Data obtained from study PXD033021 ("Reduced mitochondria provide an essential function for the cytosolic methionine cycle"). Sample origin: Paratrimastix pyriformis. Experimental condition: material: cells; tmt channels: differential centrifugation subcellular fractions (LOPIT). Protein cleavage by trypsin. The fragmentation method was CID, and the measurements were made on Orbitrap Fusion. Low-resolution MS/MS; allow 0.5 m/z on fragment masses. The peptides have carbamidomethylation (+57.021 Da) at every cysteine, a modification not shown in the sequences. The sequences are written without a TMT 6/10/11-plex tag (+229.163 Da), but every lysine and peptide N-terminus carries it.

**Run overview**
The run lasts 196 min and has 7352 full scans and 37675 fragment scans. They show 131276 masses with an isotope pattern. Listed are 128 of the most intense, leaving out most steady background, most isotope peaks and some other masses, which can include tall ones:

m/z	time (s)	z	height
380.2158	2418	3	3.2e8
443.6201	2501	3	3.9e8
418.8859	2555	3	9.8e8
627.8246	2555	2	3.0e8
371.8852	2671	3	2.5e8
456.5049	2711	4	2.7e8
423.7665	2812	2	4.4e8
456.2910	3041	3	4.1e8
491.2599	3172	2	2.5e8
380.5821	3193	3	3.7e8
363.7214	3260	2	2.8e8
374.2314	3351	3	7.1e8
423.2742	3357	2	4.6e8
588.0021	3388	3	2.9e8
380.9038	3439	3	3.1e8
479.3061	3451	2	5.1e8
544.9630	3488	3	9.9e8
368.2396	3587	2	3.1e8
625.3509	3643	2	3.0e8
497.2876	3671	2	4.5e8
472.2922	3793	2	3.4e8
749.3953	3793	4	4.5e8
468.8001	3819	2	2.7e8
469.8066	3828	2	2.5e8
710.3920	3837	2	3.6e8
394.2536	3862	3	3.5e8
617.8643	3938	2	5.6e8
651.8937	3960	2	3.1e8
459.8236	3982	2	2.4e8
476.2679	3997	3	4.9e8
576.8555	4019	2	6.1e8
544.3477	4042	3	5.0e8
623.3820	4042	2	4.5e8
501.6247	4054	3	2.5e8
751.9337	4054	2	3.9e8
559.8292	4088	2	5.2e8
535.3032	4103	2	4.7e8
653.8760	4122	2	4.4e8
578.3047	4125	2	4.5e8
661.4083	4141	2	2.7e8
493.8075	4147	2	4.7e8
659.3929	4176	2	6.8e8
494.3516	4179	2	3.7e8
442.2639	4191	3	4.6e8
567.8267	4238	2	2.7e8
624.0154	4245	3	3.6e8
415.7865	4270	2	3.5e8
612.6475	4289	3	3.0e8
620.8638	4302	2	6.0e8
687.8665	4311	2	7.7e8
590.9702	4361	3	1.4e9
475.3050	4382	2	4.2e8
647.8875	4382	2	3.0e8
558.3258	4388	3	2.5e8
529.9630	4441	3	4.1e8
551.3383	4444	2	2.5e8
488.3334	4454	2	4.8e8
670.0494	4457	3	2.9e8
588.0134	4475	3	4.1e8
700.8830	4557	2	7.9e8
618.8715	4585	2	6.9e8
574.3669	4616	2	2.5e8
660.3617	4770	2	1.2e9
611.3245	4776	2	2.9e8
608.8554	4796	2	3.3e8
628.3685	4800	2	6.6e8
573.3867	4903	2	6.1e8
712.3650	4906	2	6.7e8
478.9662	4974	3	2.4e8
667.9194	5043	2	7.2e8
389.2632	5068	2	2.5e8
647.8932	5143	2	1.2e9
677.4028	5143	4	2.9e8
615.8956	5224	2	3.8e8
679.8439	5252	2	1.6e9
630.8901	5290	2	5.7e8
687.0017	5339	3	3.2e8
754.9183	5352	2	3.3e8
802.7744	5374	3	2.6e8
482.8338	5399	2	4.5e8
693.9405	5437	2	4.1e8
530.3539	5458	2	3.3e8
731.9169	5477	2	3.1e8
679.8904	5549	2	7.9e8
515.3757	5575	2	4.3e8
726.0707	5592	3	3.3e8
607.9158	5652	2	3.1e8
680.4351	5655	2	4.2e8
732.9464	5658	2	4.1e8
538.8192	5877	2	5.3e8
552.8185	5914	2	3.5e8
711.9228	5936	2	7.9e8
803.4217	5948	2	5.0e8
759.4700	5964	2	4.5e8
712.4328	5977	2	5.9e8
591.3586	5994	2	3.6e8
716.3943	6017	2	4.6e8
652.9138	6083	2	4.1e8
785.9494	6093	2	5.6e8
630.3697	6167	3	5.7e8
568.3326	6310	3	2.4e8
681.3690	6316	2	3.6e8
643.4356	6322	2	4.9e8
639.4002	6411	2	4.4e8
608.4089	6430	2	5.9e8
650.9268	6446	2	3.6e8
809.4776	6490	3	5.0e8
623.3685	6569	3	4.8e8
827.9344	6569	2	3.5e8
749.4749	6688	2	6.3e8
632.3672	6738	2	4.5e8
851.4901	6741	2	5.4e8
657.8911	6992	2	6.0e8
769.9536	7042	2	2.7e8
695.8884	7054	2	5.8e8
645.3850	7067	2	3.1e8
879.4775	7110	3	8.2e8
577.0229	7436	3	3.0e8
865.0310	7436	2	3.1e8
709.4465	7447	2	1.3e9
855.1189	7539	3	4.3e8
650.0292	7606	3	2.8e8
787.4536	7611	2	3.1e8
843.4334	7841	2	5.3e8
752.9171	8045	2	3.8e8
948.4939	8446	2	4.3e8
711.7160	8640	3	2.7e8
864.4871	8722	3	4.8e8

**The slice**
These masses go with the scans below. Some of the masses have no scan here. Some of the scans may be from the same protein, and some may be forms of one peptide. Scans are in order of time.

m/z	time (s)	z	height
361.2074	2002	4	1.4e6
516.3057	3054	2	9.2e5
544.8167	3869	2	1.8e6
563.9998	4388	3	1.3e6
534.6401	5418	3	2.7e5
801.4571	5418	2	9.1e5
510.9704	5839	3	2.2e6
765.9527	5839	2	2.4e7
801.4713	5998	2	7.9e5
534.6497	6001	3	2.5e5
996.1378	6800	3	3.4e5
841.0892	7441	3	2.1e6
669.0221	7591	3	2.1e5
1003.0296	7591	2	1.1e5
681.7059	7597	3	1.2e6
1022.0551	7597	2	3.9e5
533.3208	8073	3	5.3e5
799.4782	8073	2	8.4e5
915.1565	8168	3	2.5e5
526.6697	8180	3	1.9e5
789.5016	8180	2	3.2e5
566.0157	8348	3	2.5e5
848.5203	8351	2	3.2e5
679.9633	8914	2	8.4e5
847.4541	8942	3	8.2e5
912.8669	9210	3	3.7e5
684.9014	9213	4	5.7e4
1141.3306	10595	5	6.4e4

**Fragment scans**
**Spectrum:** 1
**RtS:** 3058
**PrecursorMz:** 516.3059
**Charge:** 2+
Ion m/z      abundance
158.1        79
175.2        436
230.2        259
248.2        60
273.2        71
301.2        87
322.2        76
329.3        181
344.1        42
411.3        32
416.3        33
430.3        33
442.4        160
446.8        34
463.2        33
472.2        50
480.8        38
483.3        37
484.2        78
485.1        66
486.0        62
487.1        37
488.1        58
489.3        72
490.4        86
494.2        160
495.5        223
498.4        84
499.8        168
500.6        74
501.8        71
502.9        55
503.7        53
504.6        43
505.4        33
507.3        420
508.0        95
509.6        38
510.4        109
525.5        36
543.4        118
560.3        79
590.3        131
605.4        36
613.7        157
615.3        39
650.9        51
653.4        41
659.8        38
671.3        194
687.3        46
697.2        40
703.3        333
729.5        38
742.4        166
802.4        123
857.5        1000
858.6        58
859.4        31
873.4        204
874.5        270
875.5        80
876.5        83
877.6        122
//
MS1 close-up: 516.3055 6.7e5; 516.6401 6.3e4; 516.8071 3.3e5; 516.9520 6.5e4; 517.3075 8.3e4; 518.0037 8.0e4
Leading candidate: VLTQADR (0.99)
From: Cation channel family protein (PAPYR_841, A0ABQ8UZM6)
Annotated peaks: 158.1 (y1-NH3+); 175.2 (y1+); 273.2 (y2-NH3+); 301.2 (a1+); 329.3 (b1+); 344.1 (y3-NH3+); 442.4 (b2+); 472.2 (y4-NH3+); 489.3 (y4+); 507.3 (p-H2O++); 525.5 (b3-H2O+); 543.4 (b3+); 590.3 (y5+); 653.4 (b4-H2O+); 671.3 (b4+); 703.3 (y6+); 742.4 (b5+); 857.5 (b6+); 858.6 (b6+ 13C)

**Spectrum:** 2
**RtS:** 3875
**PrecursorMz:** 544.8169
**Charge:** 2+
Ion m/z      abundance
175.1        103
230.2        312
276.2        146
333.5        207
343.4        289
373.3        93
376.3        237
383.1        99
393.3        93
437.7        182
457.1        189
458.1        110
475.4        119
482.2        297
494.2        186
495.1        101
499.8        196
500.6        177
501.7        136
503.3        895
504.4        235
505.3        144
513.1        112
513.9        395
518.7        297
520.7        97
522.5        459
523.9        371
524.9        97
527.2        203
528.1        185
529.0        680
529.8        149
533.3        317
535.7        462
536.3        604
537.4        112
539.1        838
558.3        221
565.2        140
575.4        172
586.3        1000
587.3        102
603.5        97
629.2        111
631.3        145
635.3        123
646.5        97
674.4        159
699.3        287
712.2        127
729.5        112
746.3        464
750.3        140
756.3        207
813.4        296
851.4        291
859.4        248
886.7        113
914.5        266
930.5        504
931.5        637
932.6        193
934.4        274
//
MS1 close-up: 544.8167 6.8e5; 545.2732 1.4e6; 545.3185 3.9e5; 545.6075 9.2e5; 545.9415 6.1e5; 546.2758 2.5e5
Leading candidate: LNELGGTR (0.99)
From: Cation channel family protein (PAPYR_841, A0ABQ8UZM6)
Annotated peaks: 175.1 (y1+); 276.2 (y2+); 457.1 (b2+); 503.3 (y5+); 504.4 (y5+ 13C); 535.7 (p-H2O++); 558.3 (a3+); 586.3 (b3+); 587.3 (b3+ 13C); 699.3 (b4+); 746.3 (y7+); 756.3 (b5+); 813.4 (b6+); 914.5 (b7+)

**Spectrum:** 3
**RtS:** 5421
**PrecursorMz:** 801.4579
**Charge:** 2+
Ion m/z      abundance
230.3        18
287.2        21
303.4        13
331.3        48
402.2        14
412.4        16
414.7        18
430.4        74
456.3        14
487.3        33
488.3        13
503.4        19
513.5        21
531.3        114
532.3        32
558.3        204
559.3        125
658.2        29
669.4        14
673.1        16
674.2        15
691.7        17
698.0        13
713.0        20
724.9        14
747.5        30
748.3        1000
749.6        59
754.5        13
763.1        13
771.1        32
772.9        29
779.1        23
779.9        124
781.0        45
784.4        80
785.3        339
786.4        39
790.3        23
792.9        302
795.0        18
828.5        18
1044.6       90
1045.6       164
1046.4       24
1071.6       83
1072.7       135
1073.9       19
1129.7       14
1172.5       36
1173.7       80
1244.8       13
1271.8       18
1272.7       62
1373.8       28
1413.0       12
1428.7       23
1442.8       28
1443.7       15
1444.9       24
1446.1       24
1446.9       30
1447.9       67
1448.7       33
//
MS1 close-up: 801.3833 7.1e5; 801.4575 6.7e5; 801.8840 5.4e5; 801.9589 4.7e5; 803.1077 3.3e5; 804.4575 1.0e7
Leading candidate: TVTPSLTDAQALR (0.99)
From: DNA replication licensing factor MCM6 (PAPYR_5824, A0ABQ8UM58)
Annotated peaks: 331.3 (b1+); 430.4 (b2+); 487.3 (y4+); 488.3 (y4+ 13C); 513.5 (b3-H2O+); 531.3 (b3+); 532.3 (b3+ 13C); 558.3 (y5+); 792.9 (p-H2O++); 828.5 (b6+); 1044.6 (b8+); 1071.6 (y10+); 1172.5 (y11+)

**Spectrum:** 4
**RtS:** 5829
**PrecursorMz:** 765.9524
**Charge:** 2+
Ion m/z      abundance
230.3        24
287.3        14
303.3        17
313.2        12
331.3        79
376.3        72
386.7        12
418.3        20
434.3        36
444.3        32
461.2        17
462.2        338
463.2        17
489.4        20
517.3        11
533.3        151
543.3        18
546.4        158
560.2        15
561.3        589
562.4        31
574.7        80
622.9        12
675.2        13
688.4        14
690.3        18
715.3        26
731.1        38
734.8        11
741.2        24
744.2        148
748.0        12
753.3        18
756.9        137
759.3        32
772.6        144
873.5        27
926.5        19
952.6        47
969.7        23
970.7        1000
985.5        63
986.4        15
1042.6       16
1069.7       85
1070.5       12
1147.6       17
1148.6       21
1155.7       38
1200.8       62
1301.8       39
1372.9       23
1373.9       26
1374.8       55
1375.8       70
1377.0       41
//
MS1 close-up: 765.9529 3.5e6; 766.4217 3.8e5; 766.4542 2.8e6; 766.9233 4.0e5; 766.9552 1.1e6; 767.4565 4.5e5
Leading candidate: TMVPTPEGLK (0.99)
From: Thioredoxin peroxidase (PAPYR_8452, A0ABQ8UD85)
Annotated peaks: 331.3 (b1+); 376.3 (y1+); 434.3 (a2+); 444.3 (b2-H2O+); 462.2 (b2+); 463.2 (b2+ 13C); 489.4 (y2+); 533.3 (a3+); 543.3 (b3-H2O+); 546.4 (y3+); 561.3 (b3+); 562.4 (b3+ 13C); 756.9 (p-H2O++); 759.3 (b5+); 772.6 (y5+); 873.5 (y6+); 952.6 (y7-H2O+); 970.7 (y7+); 985.5 (b7+); 986.4 (b7+ 13C); 1042.6 (b8+); 1069.7 (y8+); 1155.7 (b9+); 1200.8 (y9+)

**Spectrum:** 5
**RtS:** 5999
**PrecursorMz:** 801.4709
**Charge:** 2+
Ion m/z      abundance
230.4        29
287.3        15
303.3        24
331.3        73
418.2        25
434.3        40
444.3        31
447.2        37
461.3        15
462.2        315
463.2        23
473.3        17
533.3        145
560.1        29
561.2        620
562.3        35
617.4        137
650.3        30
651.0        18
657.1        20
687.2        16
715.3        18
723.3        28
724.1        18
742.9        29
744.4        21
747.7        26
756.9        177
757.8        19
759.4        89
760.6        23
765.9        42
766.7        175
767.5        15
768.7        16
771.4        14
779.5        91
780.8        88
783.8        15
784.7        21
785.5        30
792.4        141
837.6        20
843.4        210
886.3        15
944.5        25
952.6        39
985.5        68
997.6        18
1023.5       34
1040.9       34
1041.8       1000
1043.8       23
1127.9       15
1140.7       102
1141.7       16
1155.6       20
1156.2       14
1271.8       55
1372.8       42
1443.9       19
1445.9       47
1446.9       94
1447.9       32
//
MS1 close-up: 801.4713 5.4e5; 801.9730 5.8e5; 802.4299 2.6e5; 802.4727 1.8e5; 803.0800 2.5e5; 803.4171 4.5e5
Against scan 4, the neutral mass is about 71.04 Da heavier. The peaks in common include scan 4's b1+, b2+, b3+, b5+, b7+ and b9+. Shifted by that mass: that scan's y1+ to 447.2 (y2+ here), y3+ to 617.4 (y4+ here), y5+ to 843.4 (y6+ here), y6+ to 944.5 (y7+ here), y7+ to 1041.8 (y8+ here).
Leading candidate: TMVPTPEGLKA (0.99)
From: Thioredoxin peroxidase (PAPYR_8452, A0ABQ8UD85)
Annotated peaks: 303.3 (a1+); 331.3 (b1+); 434.3 (a2+); 444.3 (b2-H2O+); 447.2 (y2+); 462.2 (b2+); 463.2 (b2+ 13C); 533.3 (a3+); 561.2 (b3+); 562.3 (b3+ 13C); 617.4 (y4+); 756.9 (b10++); 759.4 (b5+); 760.6 (b5+ 13C); 792.4 (p-H2O++); 843.4 (y6+); 944.5 (y7+); 985.5 (b7+); 1023.5 (y8-H2O+); 1041.8 (y8+); 1140.7 (y9+); 1141.7 (y9+ 13C); 1155.6 (b9+); 1271.8 (y10+)

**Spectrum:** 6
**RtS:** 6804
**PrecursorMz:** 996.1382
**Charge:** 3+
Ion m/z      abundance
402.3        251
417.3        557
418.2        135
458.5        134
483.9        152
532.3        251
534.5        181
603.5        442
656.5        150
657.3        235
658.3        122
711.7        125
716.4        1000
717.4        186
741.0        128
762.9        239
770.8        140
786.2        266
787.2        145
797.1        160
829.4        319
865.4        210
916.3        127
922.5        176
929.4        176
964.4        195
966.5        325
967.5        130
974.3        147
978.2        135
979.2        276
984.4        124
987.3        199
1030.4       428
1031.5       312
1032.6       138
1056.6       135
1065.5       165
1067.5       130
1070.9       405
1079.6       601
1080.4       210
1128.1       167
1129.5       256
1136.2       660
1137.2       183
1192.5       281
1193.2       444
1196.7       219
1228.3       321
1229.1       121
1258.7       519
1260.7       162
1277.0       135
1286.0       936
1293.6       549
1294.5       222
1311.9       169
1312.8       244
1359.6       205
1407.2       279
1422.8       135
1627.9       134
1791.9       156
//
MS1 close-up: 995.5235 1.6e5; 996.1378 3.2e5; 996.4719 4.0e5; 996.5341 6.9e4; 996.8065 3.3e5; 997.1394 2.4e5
Leading candidate: GDSPAEEDVETSTQDETHILADLER (0.99)
From: Cation channel family protein (PAPYR_841, A0ABQ8UZM6)
Annotated peaks: 402.3 (b2+); 417.3 (y3+); 418.2 (y3+ 13C); 483.9 (y8++); 532.3 (y4+); 534.5 (y9++); 603.5 (y5+); 656.5 (y11++); 657.3 (b5+); 658.3 (b5+ 13C); 716.4 (y6+); 717.4 (y6+ 13C); 770.8 (y13++); 786.2 (b6+); 787.2 (b6+ 13C); 829.4 (y7+); 865.4 (y15++); 929.4 (y16++); 966.5 (y8+); 967.5 (y8+ 13C); 979.2 (y17++); 1030.4 (b8+); 1031.5 (b8+ 13C); 1067.5 (y9+); 1079.6 (b18++); 1129.5 (b9+); 1136.2 (b19++); 1196.7 (y10+); 1228.3 (b21++); 1258.7 (b10+); 1286.0 (b22++); 1359.6 (b11+); 1627.9 (y14+)

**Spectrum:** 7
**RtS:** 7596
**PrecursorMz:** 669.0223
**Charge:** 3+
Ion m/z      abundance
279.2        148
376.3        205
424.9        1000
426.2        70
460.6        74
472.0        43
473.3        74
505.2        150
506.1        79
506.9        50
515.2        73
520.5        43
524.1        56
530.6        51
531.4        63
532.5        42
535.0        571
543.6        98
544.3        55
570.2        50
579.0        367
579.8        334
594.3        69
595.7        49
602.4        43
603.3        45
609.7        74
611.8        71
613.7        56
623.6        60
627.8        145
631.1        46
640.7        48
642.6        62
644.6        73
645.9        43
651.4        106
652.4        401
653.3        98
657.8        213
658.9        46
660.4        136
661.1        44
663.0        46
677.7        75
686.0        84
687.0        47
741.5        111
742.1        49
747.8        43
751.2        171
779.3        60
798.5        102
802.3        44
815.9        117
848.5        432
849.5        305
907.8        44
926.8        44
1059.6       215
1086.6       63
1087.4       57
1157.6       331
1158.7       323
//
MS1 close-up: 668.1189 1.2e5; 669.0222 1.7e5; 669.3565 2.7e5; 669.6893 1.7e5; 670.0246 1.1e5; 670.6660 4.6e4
Leading candidate: FLECYSGAPVFEK (0.99)
From: Proteasome-associated protein ECM29 (PAPYR_4887, A0ABQ8UJV9)
Annotated peaks: 376.3 (y1+); 424.9 (y5++); 505.2 (y2+); 515.2 (b6++); 535.0 (b7-H2O++); 543.6 (b7++); 579.0 (b8++); 627.8 (b9++); 652.4 (y3+); 653.3 (y3+ 13C); 751.2 (b11++); 779.3 (b4+); 848.5 (y5+); 849.5 (y5+ 13C); 1086.6 (b7+); 1157.6 (b8+)

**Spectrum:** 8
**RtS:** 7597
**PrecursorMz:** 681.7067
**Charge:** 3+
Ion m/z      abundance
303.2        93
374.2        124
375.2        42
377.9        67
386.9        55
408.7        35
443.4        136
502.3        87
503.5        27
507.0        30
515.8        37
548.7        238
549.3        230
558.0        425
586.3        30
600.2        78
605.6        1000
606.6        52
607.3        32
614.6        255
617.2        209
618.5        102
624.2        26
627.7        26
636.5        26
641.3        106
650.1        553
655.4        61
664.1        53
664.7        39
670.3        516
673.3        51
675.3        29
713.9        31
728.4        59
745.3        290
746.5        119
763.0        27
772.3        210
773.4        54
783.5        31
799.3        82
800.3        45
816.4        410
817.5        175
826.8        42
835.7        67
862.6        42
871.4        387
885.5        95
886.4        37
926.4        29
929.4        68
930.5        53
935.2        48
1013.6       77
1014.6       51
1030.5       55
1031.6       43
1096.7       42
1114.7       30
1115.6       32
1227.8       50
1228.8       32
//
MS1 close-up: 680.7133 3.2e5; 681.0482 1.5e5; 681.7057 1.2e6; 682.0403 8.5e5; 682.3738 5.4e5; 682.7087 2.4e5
Leading candidate: AGVESVLQTLAQDQAQR (0.99)
From: Cation channel family protein (PAPYR_841, A0ABQ8UZM6)
Annotated peaks: 303.2 (y2+); 374.2 (y3+); 375.2 (y3+ 13C); 408.7 (y7++); 443.4 (b7++); 502.3 (y4+); 503.5 (y4+ 13C); 515.8 (y9++); 549.3 (b9-H2O++ or b9-NH3++); 558.0 (b9++); 586.3 (b4+); 600.2 (y5-NH3+); 605.6 (b10-H2O++); 614.6 (b10++); 617.2 (y5+); 636.5 (y11++); 641.3 (b11-H2O++ or b11-NH3++); 650.1 (b11++); 655.4 (b5-H2O+); 673.3 (b5+); 713.9 (b12++); 745.3 (y6+); 746.5 (y6+ 13C); 772.3 (b6+); 773.4 (b6+ 13C); 799.3 (y7-NH3+); 800.3 (y7-NH3+ 13C); 816.4 (y7+); 817.5 (y7+ 13C); 871.4 (b15++); 885.5 (b7+); 886.4 (b7+ 13C); 929.4 (y8+); 1013.6 (b8+); 1014.6 (b8+ 13C); 1030.5 (y9+); 1031.6 (y9+ 13C); 1114.7 (b9+)

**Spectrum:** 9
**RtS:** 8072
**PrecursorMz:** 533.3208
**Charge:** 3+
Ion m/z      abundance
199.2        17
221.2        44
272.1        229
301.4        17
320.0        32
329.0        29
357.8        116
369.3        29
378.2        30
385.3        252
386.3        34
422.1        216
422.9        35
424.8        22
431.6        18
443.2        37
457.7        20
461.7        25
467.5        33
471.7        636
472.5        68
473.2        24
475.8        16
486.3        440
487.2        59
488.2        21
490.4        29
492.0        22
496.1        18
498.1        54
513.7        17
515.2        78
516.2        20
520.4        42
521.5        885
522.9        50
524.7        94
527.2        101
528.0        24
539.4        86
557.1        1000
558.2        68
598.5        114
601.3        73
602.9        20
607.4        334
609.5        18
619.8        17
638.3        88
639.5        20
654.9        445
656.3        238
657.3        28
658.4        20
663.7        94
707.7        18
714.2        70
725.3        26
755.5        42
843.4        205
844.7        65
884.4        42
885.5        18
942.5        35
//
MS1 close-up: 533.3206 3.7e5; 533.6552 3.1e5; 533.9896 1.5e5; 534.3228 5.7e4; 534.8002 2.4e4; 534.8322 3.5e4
Leading candidate: GSNLLEVVATLPR (0.99)
From: Cation channel family protein (PAPYR_841, A0ABQ8UZM6)
Annotated peaks: 272.1 (y2+); 357.8 (b5++); 378.2 (y7++); 385.3 (y3+); 386.3 (y3+ 13C); 422.1 (b6++); 471.7 (b7++); 486.3 (y4+); 487.2 (y4+ 13C); 521.5 (b8++); 527.2 (p-H2O+++); 557.1 (b9++); 598.5 (b10-H2O++); 601.3 (b4+); 607.4 (b10++); 638.3 (y6-H2O+); 654.9 (b11-H2O++); 656.3 (y6+ or y12++); 663.7 (b11++); 755.5 (y7+); 843.4 (b6+); 884.4 (y8+); 885.5 (y8+ 13C); 942.5 (b7+)

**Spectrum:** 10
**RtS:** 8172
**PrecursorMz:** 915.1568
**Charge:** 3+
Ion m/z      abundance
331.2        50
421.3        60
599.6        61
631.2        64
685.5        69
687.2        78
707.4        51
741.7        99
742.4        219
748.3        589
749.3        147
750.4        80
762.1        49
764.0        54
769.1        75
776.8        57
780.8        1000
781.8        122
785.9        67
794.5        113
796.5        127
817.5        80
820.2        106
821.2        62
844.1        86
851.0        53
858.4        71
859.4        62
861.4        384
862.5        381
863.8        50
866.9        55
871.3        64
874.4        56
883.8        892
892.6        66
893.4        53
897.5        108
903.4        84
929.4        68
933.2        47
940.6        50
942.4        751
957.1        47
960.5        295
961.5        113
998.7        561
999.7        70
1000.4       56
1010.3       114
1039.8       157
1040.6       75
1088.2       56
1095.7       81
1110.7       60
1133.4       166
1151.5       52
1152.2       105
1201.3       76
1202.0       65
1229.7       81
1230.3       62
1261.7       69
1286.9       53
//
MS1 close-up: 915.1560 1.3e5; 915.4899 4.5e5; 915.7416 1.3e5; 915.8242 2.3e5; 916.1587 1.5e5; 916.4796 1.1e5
Leading candidate: QLQNQVVASGDISTLVLPTEMDR (0.90)
From: Cation channel family protein (PAPYR_841, A0ABQ8UZM6)
Annotated peaks: 631.2 (y11++); 742.4 (b12++); 748.3 (y6+); 749.3 (y6+ 13C); 817.5 (y15++); 844.1 (y16-H2O++); 861.4 (y7+); 883.8 (b15-H2O++); 892.6 (b15++); 940.6 (b6+); 942.4 (b16++); 960.5 (y8+); 961.5 (y8+ 13C); 998.7 (b17++); 1039.8 (b7+); 1040.6 (b7+ 13C); 1110.7 (b8+); 1261.7 (y11+)

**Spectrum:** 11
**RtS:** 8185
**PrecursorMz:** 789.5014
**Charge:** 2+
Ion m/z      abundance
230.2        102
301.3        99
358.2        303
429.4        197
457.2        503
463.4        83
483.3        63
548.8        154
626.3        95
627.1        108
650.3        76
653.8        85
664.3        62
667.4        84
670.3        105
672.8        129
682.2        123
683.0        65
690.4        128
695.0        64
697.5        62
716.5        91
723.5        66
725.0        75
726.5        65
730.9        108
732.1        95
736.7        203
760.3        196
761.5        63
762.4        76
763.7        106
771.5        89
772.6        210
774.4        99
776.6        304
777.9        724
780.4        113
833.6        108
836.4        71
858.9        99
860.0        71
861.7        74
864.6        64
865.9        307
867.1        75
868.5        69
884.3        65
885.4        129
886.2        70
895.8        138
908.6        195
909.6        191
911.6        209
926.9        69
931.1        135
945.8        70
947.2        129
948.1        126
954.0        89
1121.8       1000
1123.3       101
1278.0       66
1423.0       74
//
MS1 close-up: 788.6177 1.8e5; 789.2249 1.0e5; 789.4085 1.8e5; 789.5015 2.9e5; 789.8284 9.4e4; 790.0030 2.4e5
Leading candidate: AGVPLGALPTALLR (0.90)
From: Proteasome-associated protein ECM29 (PAPYR_4887, A0ABQ8UJV9)
Annotated peaks: 301.3 (b1+); 358.2 (b2+); 429.4 (a3+); 457.2 (b3+); 667.4 (b5+); 670.3 (y6+); 780.4 (p-H2O++); 836.4 (y8-H2O+); 908.6 (b8+); 911.6 (y9+); 1121.8 (y11+)

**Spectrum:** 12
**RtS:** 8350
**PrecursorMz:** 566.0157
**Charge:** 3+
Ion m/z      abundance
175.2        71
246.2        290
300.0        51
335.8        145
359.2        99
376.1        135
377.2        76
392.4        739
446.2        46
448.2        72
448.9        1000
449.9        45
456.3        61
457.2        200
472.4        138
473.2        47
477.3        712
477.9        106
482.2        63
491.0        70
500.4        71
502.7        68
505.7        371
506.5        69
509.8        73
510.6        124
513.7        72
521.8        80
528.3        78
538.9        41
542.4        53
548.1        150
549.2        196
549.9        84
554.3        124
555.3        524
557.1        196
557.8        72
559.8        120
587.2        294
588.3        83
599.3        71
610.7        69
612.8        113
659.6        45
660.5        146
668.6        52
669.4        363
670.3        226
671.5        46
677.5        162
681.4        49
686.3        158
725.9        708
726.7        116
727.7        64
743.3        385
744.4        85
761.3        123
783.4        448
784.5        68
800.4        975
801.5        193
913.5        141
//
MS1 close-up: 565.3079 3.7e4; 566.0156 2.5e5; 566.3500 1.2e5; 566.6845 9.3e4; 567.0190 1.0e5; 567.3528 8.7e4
Leading candidate: VAQAALLGGVDLLAR (0.99)
From: Proteasome-associated protein ECM29 (PAPYR_4887, A0ABQ8UJV9)
Annotated peaks: 175.2 (y1+); 246.2 (y2+); 359.2 (y3+); 448.9 (b7++); 457.2 (y9++); 472.4 (y4+); 473.2 (y4+ 13C); 477.3 (b8++); 500.4 (a3+); 505.7 (b9++); 513.7 (y10++); 528.3 (b3+); 549.2 (y11++); 555.3 (b10++); 587.2 (y5+); 588.3 (y5+ 13C); 599.3 (b4+); 612.8 (b11++); 660.5 (b12-H2O++); 669.4 (b12++); 686.3 (y6+); 725.9 (b13++); 743.3 (y7+); 744.4 (y7+ 13C); 761.3 (b14++); 783.4 (b6+); 784.5 (b6+ 13C); 800.4 (y8+); 801.5 (y8+ 13C); 913.5 (y9+)

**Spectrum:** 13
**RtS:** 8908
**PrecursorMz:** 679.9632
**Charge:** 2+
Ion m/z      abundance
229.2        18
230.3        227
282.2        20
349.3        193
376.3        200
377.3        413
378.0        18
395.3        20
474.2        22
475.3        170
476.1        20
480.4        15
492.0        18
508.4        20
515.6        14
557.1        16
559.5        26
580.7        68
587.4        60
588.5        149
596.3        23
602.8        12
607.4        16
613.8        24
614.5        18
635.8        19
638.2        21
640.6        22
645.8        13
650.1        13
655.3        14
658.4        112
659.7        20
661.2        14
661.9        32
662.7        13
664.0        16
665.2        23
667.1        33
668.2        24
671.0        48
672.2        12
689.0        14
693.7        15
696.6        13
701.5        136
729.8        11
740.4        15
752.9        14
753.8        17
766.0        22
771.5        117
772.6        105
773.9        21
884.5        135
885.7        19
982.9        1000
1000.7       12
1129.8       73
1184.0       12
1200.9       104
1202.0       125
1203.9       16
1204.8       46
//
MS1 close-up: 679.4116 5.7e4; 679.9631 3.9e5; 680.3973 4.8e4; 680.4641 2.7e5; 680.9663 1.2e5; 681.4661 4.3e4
Leading candidate: FPLALLVK (0.99)
From: Cation channel family protein (PAPYR_841, A0ABQ8UZM6)
Annotated peaks: 349.3 (a1+); 376.3 (y1+); 377.3 (b1+); 474.2 (b2+); 475.3 (y2+); 476.1 (y2+ 13C); 559.5 (a3+); 587.4 (b3+); 588.5 (y3+); 658.4 (b4+); 671.0 (p-H2O++); 701.5 (y4+); 771.5 (b5+); 772.6 (y5+); 884.5 (b6+); 982.9 (y7+)

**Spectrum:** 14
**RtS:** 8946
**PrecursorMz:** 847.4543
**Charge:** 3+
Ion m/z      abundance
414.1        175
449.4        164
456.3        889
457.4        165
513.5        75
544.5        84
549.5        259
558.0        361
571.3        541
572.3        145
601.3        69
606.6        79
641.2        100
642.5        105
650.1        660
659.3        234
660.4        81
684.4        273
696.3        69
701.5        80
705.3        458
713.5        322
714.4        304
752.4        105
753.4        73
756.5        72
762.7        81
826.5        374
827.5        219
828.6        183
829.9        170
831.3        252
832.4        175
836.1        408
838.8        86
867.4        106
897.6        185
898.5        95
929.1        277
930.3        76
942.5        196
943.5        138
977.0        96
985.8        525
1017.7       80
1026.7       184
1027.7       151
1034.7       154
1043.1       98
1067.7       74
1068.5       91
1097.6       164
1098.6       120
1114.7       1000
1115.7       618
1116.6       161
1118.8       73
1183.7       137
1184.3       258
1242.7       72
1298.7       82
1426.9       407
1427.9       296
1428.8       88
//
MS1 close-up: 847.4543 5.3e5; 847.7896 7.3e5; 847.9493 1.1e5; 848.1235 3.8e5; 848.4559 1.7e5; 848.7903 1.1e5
Leading candidate: NLNAAIAEANSQPWFLDPAIR (0.99)
From: Cation channel family protein (PAPYR_841, A0ABQ8UZM6)
Annotated peaks: 456.3 (y4+); 558.0 (y9++); 571.3 (y5+); 572.3 (y5+ 13C); 606.6 (b10++); 642.5 (b4+); 650.1 (b11++); 684.4 (y6+); 696.3 (b5-NH3+); 713.5 (b5+); 762.7 (b13++); 826.5 (b6+); 827.5 (b6+ 13C); 831.3 (y7+); 897.6 (b7+); 898.5 (b7+ 13C); 929.1 (b15++); 985.8 (y18++ or b16++); 1017.7 (y8+); 1026.7 (b8+); 1027.7 (b8+ 13C); 1097.6 (b9+); 1098.6 (b9+ 13C); 1114.7 (y9+); 1115.7 (y9+ 13C); 1183.7 (b20++); 1242.7 (y10+); 1298.7 (b11+); 1426.9 (b12+); 1427.9 (b12+ 13C)

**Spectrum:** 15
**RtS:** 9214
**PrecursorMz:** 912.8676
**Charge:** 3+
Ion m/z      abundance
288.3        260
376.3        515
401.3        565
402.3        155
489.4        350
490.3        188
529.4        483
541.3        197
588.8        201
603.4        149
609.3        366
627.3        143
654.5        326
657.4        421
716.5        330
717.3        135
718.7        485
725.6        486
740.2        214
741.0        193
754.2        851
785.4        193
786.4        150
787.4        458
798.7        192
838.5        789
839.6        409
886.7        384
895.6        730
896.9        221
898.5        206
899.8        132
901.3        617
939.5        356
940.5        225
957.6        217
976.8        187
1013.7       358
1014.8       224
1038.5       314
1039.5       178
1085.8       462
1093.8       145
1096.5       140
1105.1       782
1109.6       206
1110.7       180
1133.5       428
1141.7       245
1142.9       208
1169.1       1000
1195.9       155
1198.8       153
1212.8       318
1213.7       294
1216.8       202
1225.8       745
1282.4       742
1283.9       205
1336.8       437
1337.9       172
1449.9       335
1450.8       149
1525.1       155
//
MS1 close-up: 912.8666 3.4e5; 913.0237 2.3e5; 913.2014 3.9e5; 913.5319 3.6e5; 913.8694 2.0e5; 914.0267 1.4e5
Leading candidate: LVVLALGPTTGTTAAQDLQQGALLR (0.99)
From: Proteasome-associated protein ECM29 (PAPYR_4887, A0ABQ8UJV9)
Annotated peaks: 288.3 (y2+); 401.3 (y3+); 402.3 (y3+ 13C); 529.4 (y5+); 541.3 (b3+); 654.5 (b4+); 657.4 (y6+); 718.7 (b13-H2O++); 725.6 (b5+); 754.2 (b14-H2O++); 785.4 (y7+); 798.7 (b15++); 838.5 (b6+); 839.6 (b6+ 13C); 895.6 (b7+); 898.5 (y8+); 976.8 (b18++); 1013.7 (y9+); 1014.8 (y9+ 13C); 1093.8 (b9+); 1133.5 (b21++); 1141.7 (y10+); 1142.9 (y10+ 13C); 1169.1 (b22++); 1212.8 (y11+); 1213.7 (y11+ 13C); 1283.9 (y12+); 1525.1 (b14+)

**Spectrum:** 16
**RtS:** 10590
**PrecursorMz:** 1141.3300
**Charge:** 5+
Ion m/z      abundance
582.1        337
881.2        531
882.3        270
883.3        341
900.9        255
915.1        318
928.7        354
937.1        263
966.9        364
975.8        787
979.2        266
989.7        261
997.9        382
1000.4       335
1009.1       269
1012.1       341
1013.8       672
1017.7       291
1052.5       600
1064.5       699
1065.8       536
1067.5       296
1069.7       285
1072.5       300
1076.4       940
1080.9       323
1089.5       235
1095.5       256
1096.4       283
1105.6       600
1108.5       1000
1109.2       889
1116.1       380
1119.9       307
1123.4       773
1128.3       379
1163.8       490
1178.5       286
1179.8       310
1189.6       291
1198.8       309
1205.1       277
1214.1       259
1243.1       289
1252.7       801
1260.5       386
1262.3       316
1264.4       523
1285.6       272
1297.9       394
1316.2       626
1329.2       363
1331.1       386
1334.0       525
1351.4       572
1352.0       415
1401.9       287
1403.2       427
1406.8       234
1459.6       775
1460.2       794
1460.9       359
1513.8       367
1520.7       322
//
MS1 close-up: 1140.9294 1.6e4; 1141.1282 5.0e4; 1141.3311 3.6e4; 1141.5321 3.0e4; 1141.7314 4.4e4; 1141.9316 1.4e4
Leading candidate: none found

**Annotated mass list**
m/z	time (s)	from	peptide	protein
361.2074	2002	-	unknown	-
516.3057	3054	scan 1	VLTQADR	Cation channel family protein (A0ABQ8UZM6)
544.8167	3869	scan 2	LNELGGTR	Cation channel family protein (A0ABQ8UZM6)
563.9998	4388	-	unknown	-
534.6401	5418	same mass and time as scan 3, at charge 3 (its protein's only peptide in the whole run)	TVTPSLTDAQALR	DNA replication licensing factor MCM6 (A0ABQ8UM58) (rests on one peptide)
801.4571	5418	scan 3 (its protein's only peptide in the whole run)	TVTPSLTDAQALR	DNA replication licensing factor MCM6 (A0ABQ8UM58) (rests on one peptide)
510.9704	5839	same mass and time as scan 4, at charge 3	TMVPTPEGLK	Thioredoxin peroxidase (A0ABQ8UD85)
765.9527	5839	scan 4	TMVPTPEGLK	Thioredoxin peroxidase (A0ABQ8UD85)
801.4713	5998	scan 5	TMVPTPEGLKA	Thioredoxin peroxidase (A0ABQ8UD85)
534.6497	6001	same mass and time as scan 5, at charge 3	TMVPTPEGLKA	Thioredoxin peroxidase (A0ABQ8UD85)
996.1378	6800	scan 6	GDSPAEEDVETSTQDETHILADLER	Cation channel family protein (A0ABQ8UZM6)
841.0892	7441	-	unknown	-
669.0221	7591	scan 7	FLECYSGAPVFEK	Proteasome-associated protein ECM29 (A0ABQ8UJV9)
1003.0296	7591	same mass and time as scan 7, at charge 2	FLECYSGAPVFEK	Proteasome-associated protein ECM29 (A0ABQ8UJV9)
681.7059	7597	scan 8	AGVESVLQTLAQDQAQR	Cation channel family protein (A0ABQ8UZM6)
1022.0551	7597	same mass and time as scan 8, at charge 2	AGVESVLQTLAQDQAQR	Cation channel family protein (A0ABQ8UZM6)
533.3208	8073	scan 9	GSNLLEVVATLPR	Cation channel family protein (A0ABQ8UZM6)
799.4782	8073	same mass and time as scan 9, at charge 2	GSNLLEVVATLPR	Cation channel family protein (A0ABQ8UZM6)
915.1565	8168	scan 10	QLQNQVVASGDISTLVLPTEMDR	Cation channel family protein (A0ABQ8UZM6)
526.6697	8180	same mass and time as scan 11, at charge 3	AGVPLGALPTALLR	Proteasome-associated protein ECM29 (A0ABQ8UJV9)
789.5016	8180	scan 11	AGVPLGALPTALLR	Proteasome-associated protein ECM29 (A0ABQ8UJV9)
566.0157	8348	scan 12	VAQAALLGGVDLLAR	Proteasome-associated protein ECM29 (A0ABQ8UJV9)
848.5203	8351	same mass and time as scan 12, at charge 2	VAQAALLGGVDLLAR	Proteasome-associated protein ECM29 (A0ABQ8UJV9)
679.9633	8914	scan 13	FPLALLVK	Cation channel family protein (A0ABQ8UZM6)
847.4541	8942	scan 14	NLNAAIAEANSQPWFLDPAIR	Cation channel family protein (A0ABQ8UZM6)
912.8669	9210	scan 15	LVVLALGPTTGTTAAQDLQQGALLR	Proteasome-associated protein ECM29 (A0ABQ8UJV9)
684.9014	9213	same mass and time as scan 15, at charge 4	LVVLALGPTTGTTAAQDLQQGALLR	Proteasome-associated protein ECM29 (A0ABQ8UJV9)
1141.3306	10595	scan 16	unknown	-

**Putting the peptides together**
- Scans 1, 2, 6, 8, 9, 10, 13 and 14: 8 peptides of Cation channel family protein (PAPYR_841, A0ABQ8UZM6). These scans cover residues 565-587, 733-745, 886-893, 1908-1915, 1961-2006, 2130-2146 and 2297-2303 of its 2857 residues.
- Scans 4 and 5: 2 peptides of Thioredoxin peroxidase (PAPYR_8452, A0ABQ8UD85). These scans cover residues 190-200 of its 204 residues.
- Scans 7, 11, 12 and 15: 4 peptides of Proteasome-associated protein ECM29 (PAPYR_4887, A0ABQ8UJV9). These scans cover residues 108-132, 1302-1316, 2024-2036 and 2067-2080 of its 2239 residues.